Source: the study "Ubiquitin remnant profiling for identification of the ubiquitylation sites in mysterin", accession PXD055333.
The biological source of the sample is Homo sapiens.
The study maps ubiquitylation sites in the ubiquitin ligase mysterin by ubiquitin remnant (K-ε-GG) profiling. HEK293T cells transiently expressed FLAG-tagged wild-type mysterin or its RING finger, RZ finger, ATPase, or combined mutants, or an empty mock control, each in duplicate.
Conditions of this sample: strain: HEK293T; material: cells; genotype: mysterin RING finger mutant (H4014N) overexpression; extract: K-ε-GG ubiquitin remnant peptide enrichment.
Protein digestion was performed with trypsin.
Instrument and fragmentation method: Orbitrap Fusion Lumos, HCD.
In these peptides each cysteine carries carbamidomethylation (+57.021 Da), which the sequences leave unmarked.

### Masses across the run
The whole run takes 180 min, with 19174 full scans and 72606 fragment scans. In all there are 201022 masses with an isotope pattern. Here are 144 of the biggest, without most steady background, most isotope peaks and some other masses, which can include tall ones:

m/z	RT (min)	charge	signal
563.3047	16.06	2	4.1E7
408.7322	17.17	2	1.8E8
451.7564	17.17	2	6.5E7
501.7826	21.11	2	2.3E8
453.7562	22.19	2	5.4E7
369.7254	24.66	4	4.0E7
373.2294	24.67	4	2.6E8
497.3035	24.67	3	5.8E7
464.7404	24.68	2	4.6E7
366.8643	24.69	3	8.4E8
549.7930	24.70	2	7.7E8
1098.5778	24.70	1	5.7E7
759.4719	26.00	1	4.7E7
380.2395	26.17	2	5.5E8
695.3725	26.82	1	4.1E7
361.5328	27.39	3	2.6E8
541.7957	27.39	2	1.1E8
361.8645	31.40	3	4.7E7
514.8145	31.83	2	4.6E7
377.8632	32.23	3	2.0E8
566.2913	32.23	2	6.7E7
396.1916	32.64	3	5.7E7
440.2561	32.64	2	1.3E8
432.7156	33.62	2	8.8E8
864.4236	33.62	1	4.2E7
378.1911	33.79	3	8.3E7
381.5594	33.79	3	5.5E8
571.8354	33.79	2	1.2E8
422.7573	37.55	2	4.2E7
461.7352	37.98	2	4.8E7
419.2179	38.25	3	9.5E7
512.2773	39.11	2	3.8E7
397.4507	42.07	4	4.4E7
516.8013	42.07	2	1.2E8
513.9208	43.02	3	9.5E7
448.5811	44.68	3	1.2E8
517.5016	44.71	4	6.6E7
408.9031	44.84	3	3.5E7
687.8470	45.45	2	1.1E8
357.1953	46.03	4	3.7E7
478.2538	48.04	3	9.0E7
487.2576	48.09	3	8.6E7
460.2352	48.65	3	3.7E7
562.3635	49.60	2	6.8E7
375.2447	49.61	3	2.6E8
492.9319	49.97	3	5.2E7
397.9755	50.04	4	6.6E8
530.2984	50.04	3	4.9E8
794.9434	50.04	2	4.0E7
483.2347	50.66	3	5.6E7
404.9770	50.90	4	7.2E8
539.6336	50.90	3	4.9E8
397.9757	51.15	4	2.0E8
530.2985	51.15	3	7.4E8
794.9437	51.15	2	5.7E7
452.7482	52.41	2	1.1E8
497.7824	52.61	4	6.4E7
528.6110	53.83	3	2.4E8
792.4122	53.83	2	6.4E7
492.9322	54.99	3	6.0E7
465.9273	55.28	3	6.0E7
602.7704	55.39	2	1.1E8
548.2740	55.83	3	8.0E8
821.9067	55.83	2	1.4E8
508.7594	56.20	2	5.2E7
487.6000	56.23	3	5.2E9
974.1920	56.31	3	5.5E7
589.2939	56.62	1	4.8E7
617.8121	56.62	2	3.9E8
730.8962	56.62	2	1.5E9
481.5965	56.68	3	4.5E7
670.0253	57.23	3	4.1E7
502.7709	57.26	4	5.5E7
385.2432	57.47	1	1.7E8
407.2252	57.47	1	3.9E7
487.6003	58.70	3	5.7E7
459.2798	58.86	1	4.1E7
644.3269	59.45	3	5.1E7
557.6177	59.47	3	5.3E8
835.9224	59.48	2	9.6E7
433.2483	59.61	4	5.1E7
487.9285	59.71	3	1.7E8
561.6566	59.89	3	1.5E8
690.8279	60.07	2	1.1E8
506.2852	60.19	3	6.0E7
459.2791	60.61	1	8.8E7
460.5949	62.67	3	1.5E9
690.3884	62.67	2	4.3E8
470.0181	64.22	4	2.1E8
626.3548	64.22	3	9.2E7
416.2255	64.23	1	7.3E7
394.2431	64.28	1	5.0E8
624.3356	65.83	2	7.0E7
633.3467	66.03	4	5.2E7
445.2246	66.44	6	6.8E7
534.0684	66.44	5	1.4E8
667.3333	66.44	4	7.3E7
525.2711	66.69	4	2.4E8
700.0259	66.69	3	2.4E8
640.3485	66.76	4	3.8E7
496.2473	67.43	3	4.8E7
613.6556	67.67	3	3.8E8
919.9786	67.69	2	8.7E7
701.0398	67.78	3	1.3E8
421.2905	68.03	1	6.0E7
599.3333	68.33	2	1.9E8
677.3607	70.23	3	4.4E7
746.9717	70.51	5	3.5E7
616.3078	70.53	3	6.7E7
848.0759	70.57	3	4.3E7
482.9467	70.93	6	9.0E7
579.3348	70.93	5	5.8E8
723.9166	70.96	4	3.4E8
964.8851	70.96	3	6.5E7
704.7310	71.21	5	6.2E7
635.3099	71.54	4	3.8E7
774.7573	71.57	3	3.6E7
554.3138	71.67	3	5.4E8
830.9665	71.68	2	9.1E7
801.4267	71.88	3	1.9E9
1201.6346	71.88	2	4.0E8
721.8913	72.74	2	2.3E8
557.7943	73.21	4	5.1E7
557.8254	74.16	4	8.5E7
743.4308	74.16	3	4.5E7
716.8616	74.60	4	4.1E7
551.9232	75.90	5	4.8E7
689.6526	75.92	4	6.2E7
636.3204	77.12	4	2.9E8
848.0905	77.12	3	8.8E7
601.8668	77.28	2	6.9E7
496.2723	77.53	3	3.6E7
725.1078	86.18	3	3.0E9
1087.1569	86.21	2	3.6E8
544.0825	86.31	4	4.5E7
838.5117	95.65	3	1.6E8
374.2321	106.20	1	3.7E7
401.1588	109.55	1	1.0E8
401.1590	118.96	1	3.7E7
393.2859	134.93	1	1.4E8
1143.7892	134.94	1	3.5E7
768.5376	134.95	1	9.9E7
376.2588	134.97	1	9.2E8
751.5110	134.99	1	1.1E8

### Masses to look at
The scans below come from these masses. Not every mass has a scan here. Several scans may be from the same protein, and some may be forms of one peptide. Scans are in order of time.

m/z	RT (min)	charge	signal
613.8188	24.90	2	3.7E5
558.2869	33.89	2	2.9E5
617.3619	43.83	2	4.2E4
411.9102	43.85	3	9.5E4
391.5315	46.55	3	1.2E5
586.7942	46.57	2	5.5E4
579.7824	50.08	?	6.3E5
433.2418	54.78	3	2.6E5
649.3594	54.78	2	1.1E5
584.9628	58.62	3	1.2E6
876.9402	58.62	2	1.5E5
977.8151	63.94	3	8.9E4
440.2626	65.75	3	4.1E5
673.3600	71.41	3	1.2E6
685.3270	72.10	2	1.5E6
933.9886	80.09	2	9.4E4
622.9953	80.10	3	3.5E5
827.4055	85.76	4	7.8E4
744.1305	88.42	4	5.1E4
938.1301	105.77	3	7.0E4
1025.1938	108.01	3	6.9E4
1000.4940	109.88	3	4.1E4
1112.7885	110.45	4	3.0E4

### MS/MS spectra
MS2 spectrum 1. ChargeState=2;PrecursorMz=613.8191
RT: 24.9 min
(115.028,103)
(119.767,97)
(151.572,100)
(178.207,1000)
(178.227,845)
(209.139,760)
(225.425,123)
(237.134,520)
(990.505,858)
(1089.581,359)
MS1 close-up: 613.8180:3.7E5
Likeliest peptide: HVIECAK(gg)QK
Confidence in the match: toss-up
Not ruled out: HVIECAKQK(gg) - long shot
The site of the modification is ambiguous.
Protein: DNA mismatch repair protein Msh2 (MSH2, P43246)
Interpreted peaks for the first candidate: 990.505 [y7]; 209.139 [a2]; 237.134 [b2]; 1089.581 [y8]

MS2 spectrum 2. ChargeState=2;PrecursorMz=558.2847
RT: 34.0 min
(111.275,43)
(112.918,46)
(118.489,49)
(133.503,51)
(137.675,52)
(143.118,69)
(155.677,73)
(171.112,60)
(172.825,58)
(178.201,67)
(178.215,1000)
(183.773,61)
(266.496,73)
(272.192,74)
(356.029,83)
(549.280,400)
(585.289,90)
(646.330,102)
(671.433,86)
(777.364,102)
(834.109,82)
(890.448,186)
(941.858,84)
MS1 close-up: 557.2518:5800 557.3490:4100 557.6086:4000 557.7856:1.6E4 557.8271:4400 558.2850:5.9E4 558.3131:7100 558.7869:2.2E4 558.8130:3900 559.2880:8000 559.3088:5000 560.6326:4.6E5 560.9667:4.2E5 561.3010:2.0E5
Likeliest peptide: QPLMDK(gg)NR
Confidence in the match: very likely
Not ruled out: -
Protein: DNA mismatch repair protein Msh2 (MSH2, P43246)
Interpreted peaks: 549.280 [precursor-H2O++]; 890.448 [y6]; 777.364 [y5]; 646.330 [y4]

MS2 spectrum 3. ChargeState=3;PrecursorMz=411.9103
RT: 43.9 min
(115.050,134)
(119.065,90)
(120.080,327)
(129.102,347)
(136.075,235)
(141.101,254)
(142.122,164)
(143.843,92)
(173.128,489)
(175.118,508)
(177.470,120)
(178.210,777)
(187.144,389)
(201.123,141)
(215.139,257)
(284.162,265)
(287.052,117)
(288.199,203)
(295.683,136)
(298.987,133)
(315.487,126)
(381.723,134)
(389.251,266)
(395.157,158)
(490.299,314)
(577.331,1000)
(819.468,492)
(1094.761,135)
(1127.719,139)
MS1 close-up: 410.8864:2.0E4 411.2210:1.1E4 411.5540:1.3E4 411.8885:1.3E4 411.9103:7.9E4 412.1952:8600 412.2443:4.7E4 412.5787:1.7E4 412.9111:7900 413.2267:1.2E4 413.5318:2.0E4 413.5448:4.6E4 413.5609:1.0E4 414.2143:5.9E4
Likeliest peptide: LTSIK(gg)STTLR
Confidence in the match: near certain
Not ruled out: -
Protein: Sarcoplasmic/endoplasmic reticulum calcium ATPase 2 (ATP2A2, P16615)
Interpreted peaks: 577.331 [y5]; 175.118 [y1]; 819.468 [y6]; 173.128 [internal-SI-CO]; 187.144 [a2]; 490.299 [y4]; 389.251 [y3]; 284.162 [b3-H2O]; 215.139 [b2]; 288.199 [y2]; 201.123 [internal-SI]

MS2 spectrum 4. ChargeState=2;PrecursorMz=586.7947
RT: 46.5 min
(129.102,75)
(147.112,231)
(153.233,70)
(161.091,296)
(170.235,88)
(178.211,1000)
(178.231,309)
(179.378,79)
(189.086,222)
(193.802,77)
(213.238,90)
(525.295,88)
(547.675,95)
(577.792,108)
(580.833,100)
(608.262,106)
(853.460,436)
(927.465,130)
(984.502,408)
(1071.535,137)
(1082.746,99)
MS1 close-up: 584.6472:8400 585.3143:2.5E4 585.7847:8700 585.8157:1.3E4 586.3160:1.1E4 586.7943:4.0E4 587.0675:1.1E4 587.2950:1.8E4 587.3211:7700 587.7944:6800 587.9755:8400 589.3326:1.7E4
Likeliest peptide: TSMSK(gg)MFVK
Confidence in the match: near certain
Not ruled out: -
Protein: Sarcoplasmic/endoplasmic reticulum calcium ATPase 2 (ATP2A2, P16615)
Interpreted peaks: 853.460 [y6]; 984.502 [y7]; 161.091 [a2]; 147.112 [y1]; 189.086 [b2]; 1071.535 [y8]; 577.792 [precursor-H2O++]; 129.102 [y1-H2O]

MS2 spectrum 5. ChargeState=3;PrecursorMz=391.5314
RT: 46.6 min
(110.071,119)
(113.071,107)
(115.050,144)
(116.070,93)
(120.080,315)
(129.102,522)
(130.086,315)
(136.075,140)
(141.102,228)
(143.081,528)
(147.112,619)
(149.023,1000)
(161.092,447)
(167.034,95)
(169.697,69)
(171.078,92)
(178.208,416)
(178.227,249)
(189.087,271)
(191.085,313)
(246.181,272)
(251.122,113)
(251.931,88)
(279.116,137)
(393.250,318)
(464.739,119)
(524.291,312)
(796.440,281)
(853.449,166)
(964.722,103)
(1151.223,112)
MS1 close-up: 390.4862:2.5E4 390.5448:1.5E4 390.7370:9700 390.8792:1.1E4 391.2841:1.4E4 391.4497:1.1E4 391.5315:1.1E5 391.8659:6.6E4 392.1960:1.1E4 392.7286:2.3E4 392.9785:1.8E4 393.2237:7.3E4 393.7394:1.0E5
Same neutral mass as scan 4, at another charge and at about the same time. Recurring here: scan 4's b2, y1 and y6.
Likeliest peptide: TSMSK(gg)MFVK
Confidence in the match: near certain
Not ruled out: -
Protein: Sarcoplasmic/endoplasmic reticulum calcium ATPase 2 (ATP2A2, P16615)
Interpreted peaks: 147.112 [y1]; 129.102 [y1-H2O]; 161.092 [a2]; 393.250 [y3]; 130.086 [y1-NH3]; 120.080 [imm F]; 524.291 [y4]; 246.181 [y2]; 189.087 [b2]; 853.449 [y6]; 171.078 [b2-H2O]

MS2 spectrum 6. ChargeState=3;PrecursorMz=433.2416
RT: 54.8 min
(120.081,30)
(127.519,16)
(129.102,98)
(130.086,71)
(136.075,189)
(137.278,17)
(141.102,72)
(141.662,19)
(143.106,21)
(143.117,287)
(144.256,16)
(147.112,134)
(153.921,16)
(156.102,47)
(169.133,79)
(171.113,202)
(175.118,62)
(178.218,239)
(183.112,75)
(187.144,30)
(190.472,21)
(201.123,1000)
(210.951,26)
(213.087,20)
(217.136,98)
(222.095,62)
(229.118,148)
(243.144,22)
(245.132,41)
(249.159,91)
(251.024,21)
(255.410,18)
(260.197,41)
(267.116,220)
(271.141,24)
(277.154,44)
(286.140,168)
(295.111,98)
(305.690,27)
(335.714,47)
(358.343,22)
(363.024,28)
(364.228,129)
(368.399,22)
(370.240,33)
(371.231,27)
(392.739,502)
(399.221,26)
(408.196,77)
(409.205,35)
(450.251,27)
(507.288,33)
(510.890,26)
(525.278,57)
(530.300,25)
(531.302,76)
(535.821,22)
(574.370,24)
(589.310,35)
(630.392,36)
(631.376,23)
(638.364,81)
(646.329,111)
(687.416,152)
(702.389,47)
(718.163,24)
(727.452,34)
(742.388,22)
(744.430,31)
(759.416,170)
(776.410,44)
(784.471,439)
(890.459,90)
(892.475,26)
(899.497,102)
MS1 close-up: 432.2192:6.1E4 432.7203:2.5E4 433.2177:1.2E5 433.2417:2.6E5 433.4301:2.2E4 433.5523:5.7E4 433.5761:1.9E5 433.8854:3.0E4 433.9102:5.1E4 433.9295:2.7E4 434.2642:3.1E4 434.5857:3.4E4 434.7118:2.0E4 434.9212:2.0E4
Likeliest peptide: DLGLDPGK(gg)QIK
Confidence in the match: near certain
Not ruled out: -
Protein: DNA mismatch repair protein Msh2 (MSH2, P43246)
Interpreted peaks: 201.123 [a2]; 392.739 [y6++]; 784.471 [y6]; 143.117 [internal-LG-CO]; 171.113 [internal-LG]; 286.140 [b3]; 687.416 [y5]; 229.118 [b2]; 147.112 [y1]; 899.497 [y7]; 129.102 [y1-H2O]; 638.364 [internal-PGK(gg)QI]; 130.086 [y1-NH3]; 525.278 [internal-PGK(gg)Q]; 260.197 [y2]; 630.392 [y4]; 371.231 [y3-NH3]; 450.251 [y7++]; 399.221 [b4]; 213.087 [internal-DP]

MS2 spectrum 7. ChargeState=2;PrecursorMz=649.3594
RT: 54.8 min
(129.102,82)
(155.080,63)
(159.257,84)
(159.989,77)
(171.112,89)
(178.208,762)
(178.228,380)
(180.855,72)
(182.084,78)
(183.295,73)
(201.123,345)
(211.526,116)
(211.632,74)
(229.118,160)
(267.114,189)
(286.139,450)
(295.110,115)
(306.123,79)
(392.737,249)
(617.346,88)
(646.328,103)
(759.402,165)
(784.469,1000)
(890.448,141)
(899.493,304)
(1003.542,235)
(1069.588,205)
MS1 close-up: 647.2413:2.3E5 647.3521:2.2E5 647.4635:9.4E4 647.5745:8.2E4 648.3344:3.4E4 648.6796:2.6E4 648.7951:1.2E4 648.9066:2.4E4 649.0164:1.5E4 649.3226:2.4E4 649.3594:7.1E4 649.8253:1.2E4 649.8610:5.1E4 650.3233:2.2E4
The same neutral mass as scan 6, at another charge and at about the same time. Shared peaks include that scan's b2, b3, y6, y6++ and y7.
Likeliest peptide: DLGLDPGK(gg)QIK
Confidence in the match: very likely
Not ruled out: DLGLDPGKQIK(gg) - long shot
The site of the modification is ambiguous.
Protein: DNA mismatch repair protein Msh2 (MSH2, P43246)
Interpreted peaks for the first candidate: 784.469 [y6]; 286.139 [b3]; 201.123 [a2]; 899.493 [y7]; 392.737 [y6++]; 229.118 [b2]; 171.112 [internal-LG]; 129.102 [y1-H2O]; 155.080 [internal-PG]

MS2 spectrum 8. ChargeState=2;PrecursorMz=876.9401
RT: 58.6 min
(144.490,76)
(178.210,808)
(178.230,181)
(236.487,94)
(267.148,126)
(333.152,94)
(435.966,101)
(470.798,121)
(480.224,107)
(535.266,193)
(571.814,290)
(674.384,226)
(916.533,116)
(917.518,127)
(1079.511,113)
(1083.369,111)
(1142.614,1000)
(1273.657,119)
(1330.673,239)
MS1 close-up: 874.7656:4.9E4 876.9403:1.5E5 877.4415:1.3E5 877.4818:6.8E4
Likeliest peptide: FFQGMPEK(gg)PTTTVR
Confidence in the match: very likely
Not ruled out: -
Protein: DNA mismatch repair protein Msh2 (MSH2, P43246)
Interpreted peaks: 1142.614 [y9]; 571.814 [y9++]; 1330.673 [y11]; 674.384 [y6]; 267.148 [a2]; 1273.657 [y10]; 916.533 [y7]; 1079.511 [b8]; 480.224 [b4]

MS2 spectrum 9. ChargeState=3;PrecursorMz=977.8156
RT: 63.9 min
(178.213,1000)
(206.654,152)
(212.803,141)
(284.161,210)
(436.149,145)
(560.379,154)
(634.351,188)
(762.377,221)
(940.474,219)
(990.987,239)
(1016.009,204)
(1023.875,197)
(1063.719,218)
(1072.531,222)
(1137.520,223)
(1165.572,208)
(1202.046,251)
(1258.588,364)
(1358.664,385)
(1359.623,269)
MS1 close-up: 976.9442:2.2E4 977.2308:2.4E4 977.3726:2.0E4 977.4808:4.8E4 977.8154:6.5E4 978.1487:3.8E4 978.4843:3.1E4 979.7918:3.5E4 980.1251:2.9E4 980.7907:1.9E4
Likeliest peptide: LTSLNEEYTK(gg)NKTEYEEAQDAIVK isolated at M+1
Confidence in the match: likely
Not ruled out: LTSLNEEYTKNK(gg)TEYEEAQDAIVK isolated at M+1 - long shot
The site of the modification is ambiguous.
Protein: DNA mismatch repair protein Msh2 (MSH2, P43246)
Interpreted peaks for the first candidate: 1358.664 [y22++]; 1258.588 [y20++]; 990.987 [y16++]; 1072.531 [y17++]; 762.377 [y13++]; 940.474 [y15++]; 284.161 [b3-H2O]; 1165.572 [y10]

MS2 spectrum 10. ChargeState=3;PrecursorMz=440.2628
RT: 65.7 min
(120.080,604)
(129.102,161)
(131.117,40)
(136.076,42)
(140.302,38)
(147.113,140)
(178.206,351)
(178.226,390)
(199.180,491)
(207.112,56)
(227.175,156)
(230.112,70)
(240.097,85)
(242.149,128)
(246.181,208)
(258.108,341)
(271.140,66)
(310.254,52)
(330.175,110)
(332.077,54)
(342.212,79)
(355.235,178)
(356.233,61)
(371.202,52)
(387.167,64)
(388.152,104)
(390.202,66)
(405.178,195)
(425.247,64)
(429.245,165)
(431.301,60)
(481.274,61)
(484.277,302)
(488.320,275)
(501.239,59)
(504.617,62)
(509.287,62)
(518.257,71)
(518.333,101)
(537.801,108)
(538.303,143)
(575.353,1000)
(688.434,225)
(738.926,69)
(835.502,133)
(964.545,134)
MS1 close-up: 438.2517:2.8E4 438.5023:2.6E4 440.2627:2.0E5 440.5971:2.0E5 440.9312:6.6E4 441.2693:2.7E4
Likeliest peptide: IIQEFLSK(gg)VK
Confidence in the match: near certain
Not ruled out: -
Protein: DNA mismatch repair protein Msh2 (MSH2, P43246)
Interpreted peaks: 575.353 [y4]; 120.080 [imm F]; 199.180 [a2]; 258.108 [internal-QE]; 484.277 [b4]; 488.320 [y3]; 688.434 [y5]; 246.181 [y2]; 405.178 [internal-QEF]; 355.235 [b3]; 429.245 [internal-SK(gg)V]; 129.102 [y1-H2O]; 227.175 [b2]; 538.303 [y8-H2O++ isotope]; 147.113 [y1]; 964.545 [y7]; 835.502 [y6]; 242.149 [internal-IQ]; 330.175 [internal-SK(gg)]; 537.801 [y8-H2O++]; 240.097 [internal-QE-H2O]; 342.212 [internal-K(gg)V]; 230.112 [internal-QE-CO]; 390.202 [internal-EFL]; 387.167 [internal-QEF-H2O]

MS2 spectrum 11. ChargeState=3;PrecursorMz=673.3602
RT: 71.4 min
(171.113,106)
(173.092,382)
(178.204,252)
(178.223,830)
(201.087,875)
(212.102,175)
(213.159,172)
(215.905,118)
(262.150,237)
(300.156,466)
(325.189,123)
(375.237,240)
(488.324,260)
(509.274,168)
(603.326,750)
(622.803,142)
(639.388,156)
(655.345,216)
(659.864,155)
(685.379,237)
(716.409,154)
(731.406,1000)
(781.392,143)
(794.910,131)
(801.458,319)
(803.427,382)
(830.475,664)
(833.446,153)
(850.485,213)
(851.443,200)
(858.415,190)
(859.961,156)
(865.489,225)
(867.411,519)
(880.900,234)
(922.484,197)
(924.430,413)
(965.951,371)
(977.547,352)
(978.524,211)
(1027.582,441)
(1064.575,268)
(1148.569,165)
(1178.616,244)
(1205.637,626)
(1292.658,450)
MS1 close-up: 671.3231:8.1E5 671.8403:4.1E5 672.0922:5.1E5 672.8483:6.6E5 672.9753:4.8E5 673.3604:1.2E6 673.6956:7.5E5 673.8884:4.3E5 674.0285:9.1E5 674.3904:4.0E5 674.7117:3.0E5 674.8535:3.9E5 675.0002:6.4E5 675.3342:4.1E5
Likeliest peptide: AEVIAK(gg)NNSFVNEIISR
Confidence in the match: near certain
Not ruled out: -
Protein: DNA mismatch repair protein Msh2 (MSH2, P43246)
Interpreted peaks: 731.406 [y6]; 201.087 [b2]; 830.475 [y7]; 300.156 [b3]; 1292.658 [y11]; 173.092 [a2]; 803.427 [y13++]; 977.547 [y8]; 1064.575 [y9]; 488.324 [y4]; 1178.616 [y10]; 375.237 [y3]; 262.150 [y2]; 851.443 [y14-NH3++]; 922.484 [b16++]; 213.159 [internal-VI]; 859.961 [y14++]; 794.910 [y13-NH3++]

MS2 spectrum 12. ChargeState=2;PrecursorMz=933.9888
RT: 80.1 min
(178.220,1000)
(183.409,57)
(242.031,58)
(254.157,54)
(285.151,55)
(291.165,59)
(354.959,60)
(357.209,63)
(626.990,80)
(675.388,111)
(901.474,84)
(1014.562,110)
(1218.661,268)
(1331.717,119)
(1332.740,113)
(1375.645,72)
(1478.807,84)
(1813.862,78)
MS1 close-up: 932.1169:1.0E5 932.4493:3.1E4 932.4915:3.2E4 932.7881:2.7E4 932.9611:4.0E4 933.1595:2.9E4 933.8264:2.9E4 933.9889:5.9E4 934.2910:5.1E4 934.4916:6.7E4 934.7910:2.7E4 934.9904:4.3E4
Likeliest peptide: ESTAFLGFLK(gg)EQVQR
Confidence in the match: very likely
Not ruled out: -
Protein: Autophagy-related protein 9A (ATG9A, Q7Z3C6)
Interpreted peaks: 1218.661 [y9]; 1331.717 [y10]; 1014.562 [y7]; 901.474 [y6]; 1478.807 [y11]

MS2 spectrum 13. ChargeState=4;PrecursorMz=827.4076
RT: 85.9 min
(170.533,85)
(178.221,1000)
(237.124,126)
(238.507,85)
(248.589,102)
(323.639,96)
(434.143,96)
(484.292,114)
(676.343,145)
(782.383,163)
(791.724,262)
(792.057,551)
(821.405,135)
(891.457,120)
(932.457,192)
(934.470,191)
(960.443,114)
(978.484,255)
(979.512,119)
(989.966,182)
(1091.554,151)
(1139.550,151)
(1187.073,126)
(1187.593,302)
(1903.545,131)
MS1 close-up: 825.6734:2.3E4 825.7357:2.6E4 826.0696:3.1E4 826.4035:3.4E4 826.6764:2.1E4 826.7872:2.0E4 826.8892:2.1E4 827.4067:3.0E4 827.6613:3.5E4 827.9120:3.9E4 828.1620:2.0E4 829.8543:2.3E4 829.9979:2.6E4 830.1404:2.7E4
Likeliest peptide: TYWK(gg)QIPPTVDGMLGGYGHISSIDINSSR
Confidence in the match: very likely
Not ruled out: -
Protein: N-terminal Xaa-Pro-Lys N-methyltransferase 1 (NTMT1, Q9BV86)
Interpreted peaks: 792.057 [y23+++ isotope]; 791.724 [y23+++]; 978.484 [y9]; 932.457 [y18++]; 934.470 [b6]; 989.966 [y19++]; 1091.554 [y10]; 821.405 [b5]; 1187.073 [y23++]; 237.124 [a2]; 891.457 [y8]

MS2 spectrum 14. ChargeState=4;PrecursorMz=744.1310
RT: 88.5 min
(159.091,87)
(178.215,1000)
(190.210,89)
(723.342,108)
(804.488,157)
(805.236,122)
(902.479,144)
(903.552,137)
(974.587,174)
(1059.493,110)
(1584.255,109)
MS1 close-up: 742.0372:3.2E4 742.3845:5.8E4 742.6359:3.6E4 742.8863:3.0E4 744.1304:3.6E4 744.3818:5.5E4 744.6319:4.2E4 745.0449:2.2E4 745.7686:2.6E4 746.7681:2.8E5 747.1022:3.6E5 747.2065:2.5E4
Likeliest peptide: K(gg)GEQMNSAVLPEMENQVAVSSLSAVIK
Confidence in the match: toss-up
Not ruled out: -
Protein: DNA mismatch repair protein Msh2 (MSH2, P43246), if the peptide is right
Interpreted peaks: 974.587 [y10]; 804.488 [y8]; 903.552 [y9]; 1059.493 [b9]

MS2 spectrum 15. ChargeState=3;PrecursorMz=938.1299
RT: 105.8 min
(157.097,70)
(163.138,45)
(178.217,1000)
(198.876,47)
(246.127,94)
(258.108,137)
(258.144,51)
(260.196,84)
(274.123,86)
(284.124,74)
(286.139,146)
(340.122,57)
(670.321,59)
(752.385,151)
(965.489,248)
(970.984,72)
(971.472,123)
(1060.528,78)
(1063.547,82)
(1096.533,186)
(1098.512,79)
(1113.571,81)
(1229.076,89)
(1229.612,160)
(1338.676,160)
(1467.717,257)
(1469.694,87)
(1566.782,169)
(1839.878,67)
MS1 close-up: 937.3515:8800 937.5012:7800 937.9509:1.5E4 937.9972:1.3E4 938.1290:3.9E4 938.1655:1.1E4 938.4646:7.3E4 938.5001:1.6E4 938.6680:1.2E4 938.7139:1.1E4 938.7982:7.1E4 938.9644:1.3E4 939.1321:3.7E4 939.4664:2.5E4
Likeliest peptide: VGEATETALTCLVEK(gg)MNVFDTELK
Confidence in the match: near certain
Not ruled out: -
Protein: Sarcoplasmic/endoplasmic reticulum calcium ATPase 2 (ATP2A2, P16615)
Interpreted peaks: 1467.717 [y11]; 965.489 [y8]; 1096.533 [y9]; 1566.782 [y12]; 1338.676 [y10]; 752.385 [y6]; 286.139 [b3]; 258.108 [internal-GEA]; 246.127 [internal-CL-CO]; 274.123 [internal-CL]; 260.196 [y2]; 1113.571 [y18++]; 970.984 [y15++]; 157.097 [b2]; 1839.878 [y14]; 258.144 [a3]

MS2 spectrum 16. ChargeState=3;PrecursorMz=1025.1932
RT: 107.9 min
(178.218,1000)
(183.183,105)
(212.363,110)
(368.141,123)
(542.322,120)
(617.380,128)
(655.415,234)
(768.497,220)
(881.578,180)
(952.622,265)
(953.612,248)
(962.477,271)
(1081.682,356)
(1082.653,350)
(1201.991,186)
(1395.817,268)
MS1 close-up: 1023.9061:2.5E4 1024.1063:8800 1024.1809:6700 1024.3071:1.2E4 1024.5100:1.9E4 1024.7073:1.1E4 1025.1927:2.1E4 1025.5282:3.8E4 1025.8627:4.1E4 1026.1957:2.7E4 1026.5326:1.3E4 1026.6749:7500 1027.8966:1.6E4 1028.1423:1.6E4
Likeliest peptide: K(gg)LGLCEFPDNDQFSNLEALLIQIGPK
Confidence in the match: very likely
Not ruled out: -
Protein: DNA mismatch repair protein Msh2 (MSH2, P43246)
Interpreted peaks: 962.477 [b7]; 1395.817 [y13]; 952.622 [y9]; 655.415 [y6]; 768.497 [y7]; 881.578 [y8]; 542.322 [y5]

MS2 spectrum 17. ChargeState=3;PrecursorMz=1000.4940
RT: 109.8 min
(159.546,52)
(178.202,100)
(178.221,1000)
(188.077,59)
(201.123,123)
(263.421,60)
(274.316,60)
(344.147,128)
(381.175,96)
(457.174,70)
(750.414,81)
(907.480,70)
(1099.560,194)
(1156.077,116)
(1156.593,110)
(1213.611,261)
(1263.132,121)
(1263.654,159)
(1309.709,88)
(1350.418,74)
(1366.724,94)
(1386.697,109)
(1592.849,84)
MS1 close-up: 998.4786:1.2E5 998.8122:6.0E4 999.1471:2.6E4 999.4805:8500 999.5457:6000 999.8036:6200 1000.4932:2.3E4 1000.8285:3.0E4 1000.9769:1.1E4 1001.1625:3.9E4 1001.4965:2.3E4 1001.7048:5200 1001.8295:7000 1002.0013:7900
Likeliest peptide: EVDMVDITEDFLVQAK(gg)TYLGEEGKR
Confidence in the match: toss-up
Not ruled out: EVDMVDITEDFLVQAKTYLGEEGK(gg)R - toss-up
The site of the modification is ambiguous.
Protein: N-terminal Xaa-Pro-Lys N-methyltransferase 1 (NTMT1, Q9BV86)
Interpreted peaks for the first candidate: 1213.611 [y20++]; 1099.560 [y18++]; 344.147 [b3]; 201.123 [a2]; 1263.132 [y21++]; 1156.077 [y19++]; 1592.849 [y13]; 457.174 [b4-H2O]

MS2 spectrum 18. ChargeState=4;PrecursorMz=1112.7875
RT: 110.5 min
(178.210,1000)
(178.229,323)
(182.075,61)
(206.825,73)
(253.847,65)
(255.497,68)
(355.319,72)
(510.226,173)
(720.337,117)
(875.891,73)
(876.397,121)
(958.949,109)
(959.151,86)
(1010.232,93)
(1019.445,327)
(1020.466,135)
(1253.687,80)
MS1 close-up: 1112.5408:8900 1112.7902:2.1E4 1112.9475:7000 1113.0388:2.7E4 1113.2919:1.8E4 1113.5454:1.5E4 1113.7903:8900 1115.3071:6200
Likeliest peptide: LGLCEFPDNDQFSNLEALLIQIGPK(gg)ECVLPGGETAGDMGK isolated at M+1
Confidence in the match: toss-up
Not ruled out: -
Protein: DNA mismatch repair protein Msh2 (MSH2, P43246), if the peptide is right
Interpreted peaks: 1019.445 [y11]; 510.226 [y11++]; 720.337 [b6]; 958.949 [y18++]

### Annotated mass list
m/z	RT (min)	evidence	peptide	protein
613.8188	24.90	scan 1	HVIECAK(gg)QK (site uncertain)	MSH2
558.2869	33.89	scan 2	QPLMDK(gg)NR	MSH2
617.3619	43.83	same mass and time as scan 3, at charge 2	LTSIK(gg)STTLR	ATP2A2
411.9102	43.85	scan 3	LTSIK(gg)STTLR	ATP2A2
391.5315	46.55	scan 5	TSMSK(gg)MFVK	ATP2A2
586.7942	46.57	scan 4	TSMSK(gg)MFVK	ATP2A2
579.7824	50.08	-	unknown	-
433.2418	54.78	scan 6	DLGLDPGK(gg)QIK	MSH2
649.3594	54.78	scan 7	DLGLDPGK(gg)QIK (site uncertain)	MSH2
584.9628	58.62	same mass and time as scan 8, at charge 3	FFQGMPEK(gg)PTTTVR	MSH2
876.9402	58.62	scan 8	FFQGMPEK(gg)PTTTVR	MSH2
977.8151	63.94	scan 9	LTSLNEEYTK(gg)NKTEYEEAQDAIVK isolated at M+1 (site uncertain)	MSH2
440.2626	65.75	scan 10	IIQEFLSK(gg)VK	MSH2
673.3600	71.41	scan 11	AEVIAK(gg)NNSFVNEIISR	MSH2
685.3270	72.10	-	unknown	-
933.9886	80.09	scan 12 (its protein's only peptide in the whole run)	ESTAFLGFLK(gg)EQVQR	ATG9A (rests on one peptide)
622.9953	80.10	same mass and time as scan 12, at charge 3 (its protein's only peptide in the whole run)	ESTAFLGFLK(gg)EQVQR	ATG9A (rests on one peptide)
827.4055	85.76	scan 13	TYWK(gg)QIPPTVDGMLGGYGHISSIDINSSR	NTMT1
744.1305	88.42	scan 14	K(gg)GEQMNSAVLPEMENQVAVSSLSAVIK (uncertain)	MSH2, if the peptide is right
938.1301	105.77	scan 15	VGEATETALTCLVEK(gg)MNVFDTELK	ATP2A2
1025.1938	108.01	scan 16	K(gg)LGLCEFPDNDQFSNLEALLIQIGPK	MSH2
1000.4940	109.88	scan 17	EVDMVDITEDFLVQAK(gg)TYLGEEGKR (site uncertain)	NTMT1
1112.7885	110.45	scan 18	LGLCEFPDNDQFSNLEALLIQIGPK(gg)ECVLPGGETAGDMGK isolated at M+1 (uncertain)	MSH2, if the peptide is right

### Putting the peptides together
- Scans 1, 2, 6, 7, 8, 9, 10, 11 and 16: 8 peptides of DNA mismatch repair protein Msh2 (MSH2, P43246). These scans cover residues 22-35, 172-197, 348-355, 502-512, 556-579, 839-847, 883-892 and 913-929 of its 934 residues. Scans 14 and 18 may belong here too.
- Scans 3, 4, 5 and 15: 3 peptides of Sarcoplasmic/endoplasmic reticulum calcium ATPase 2 (ATP2A2, P16615). These scans cover residues 165-174, 437-460 and 506-514 of its 1042 residues.
- Scans 13 and 17: 2 peptides of N-terminal Xaa-Pro-Lys N-methyltransferase 1 (NTMT1, Q9BV86). These scans cover residues 18-46 and 86-110 of its 223 residues.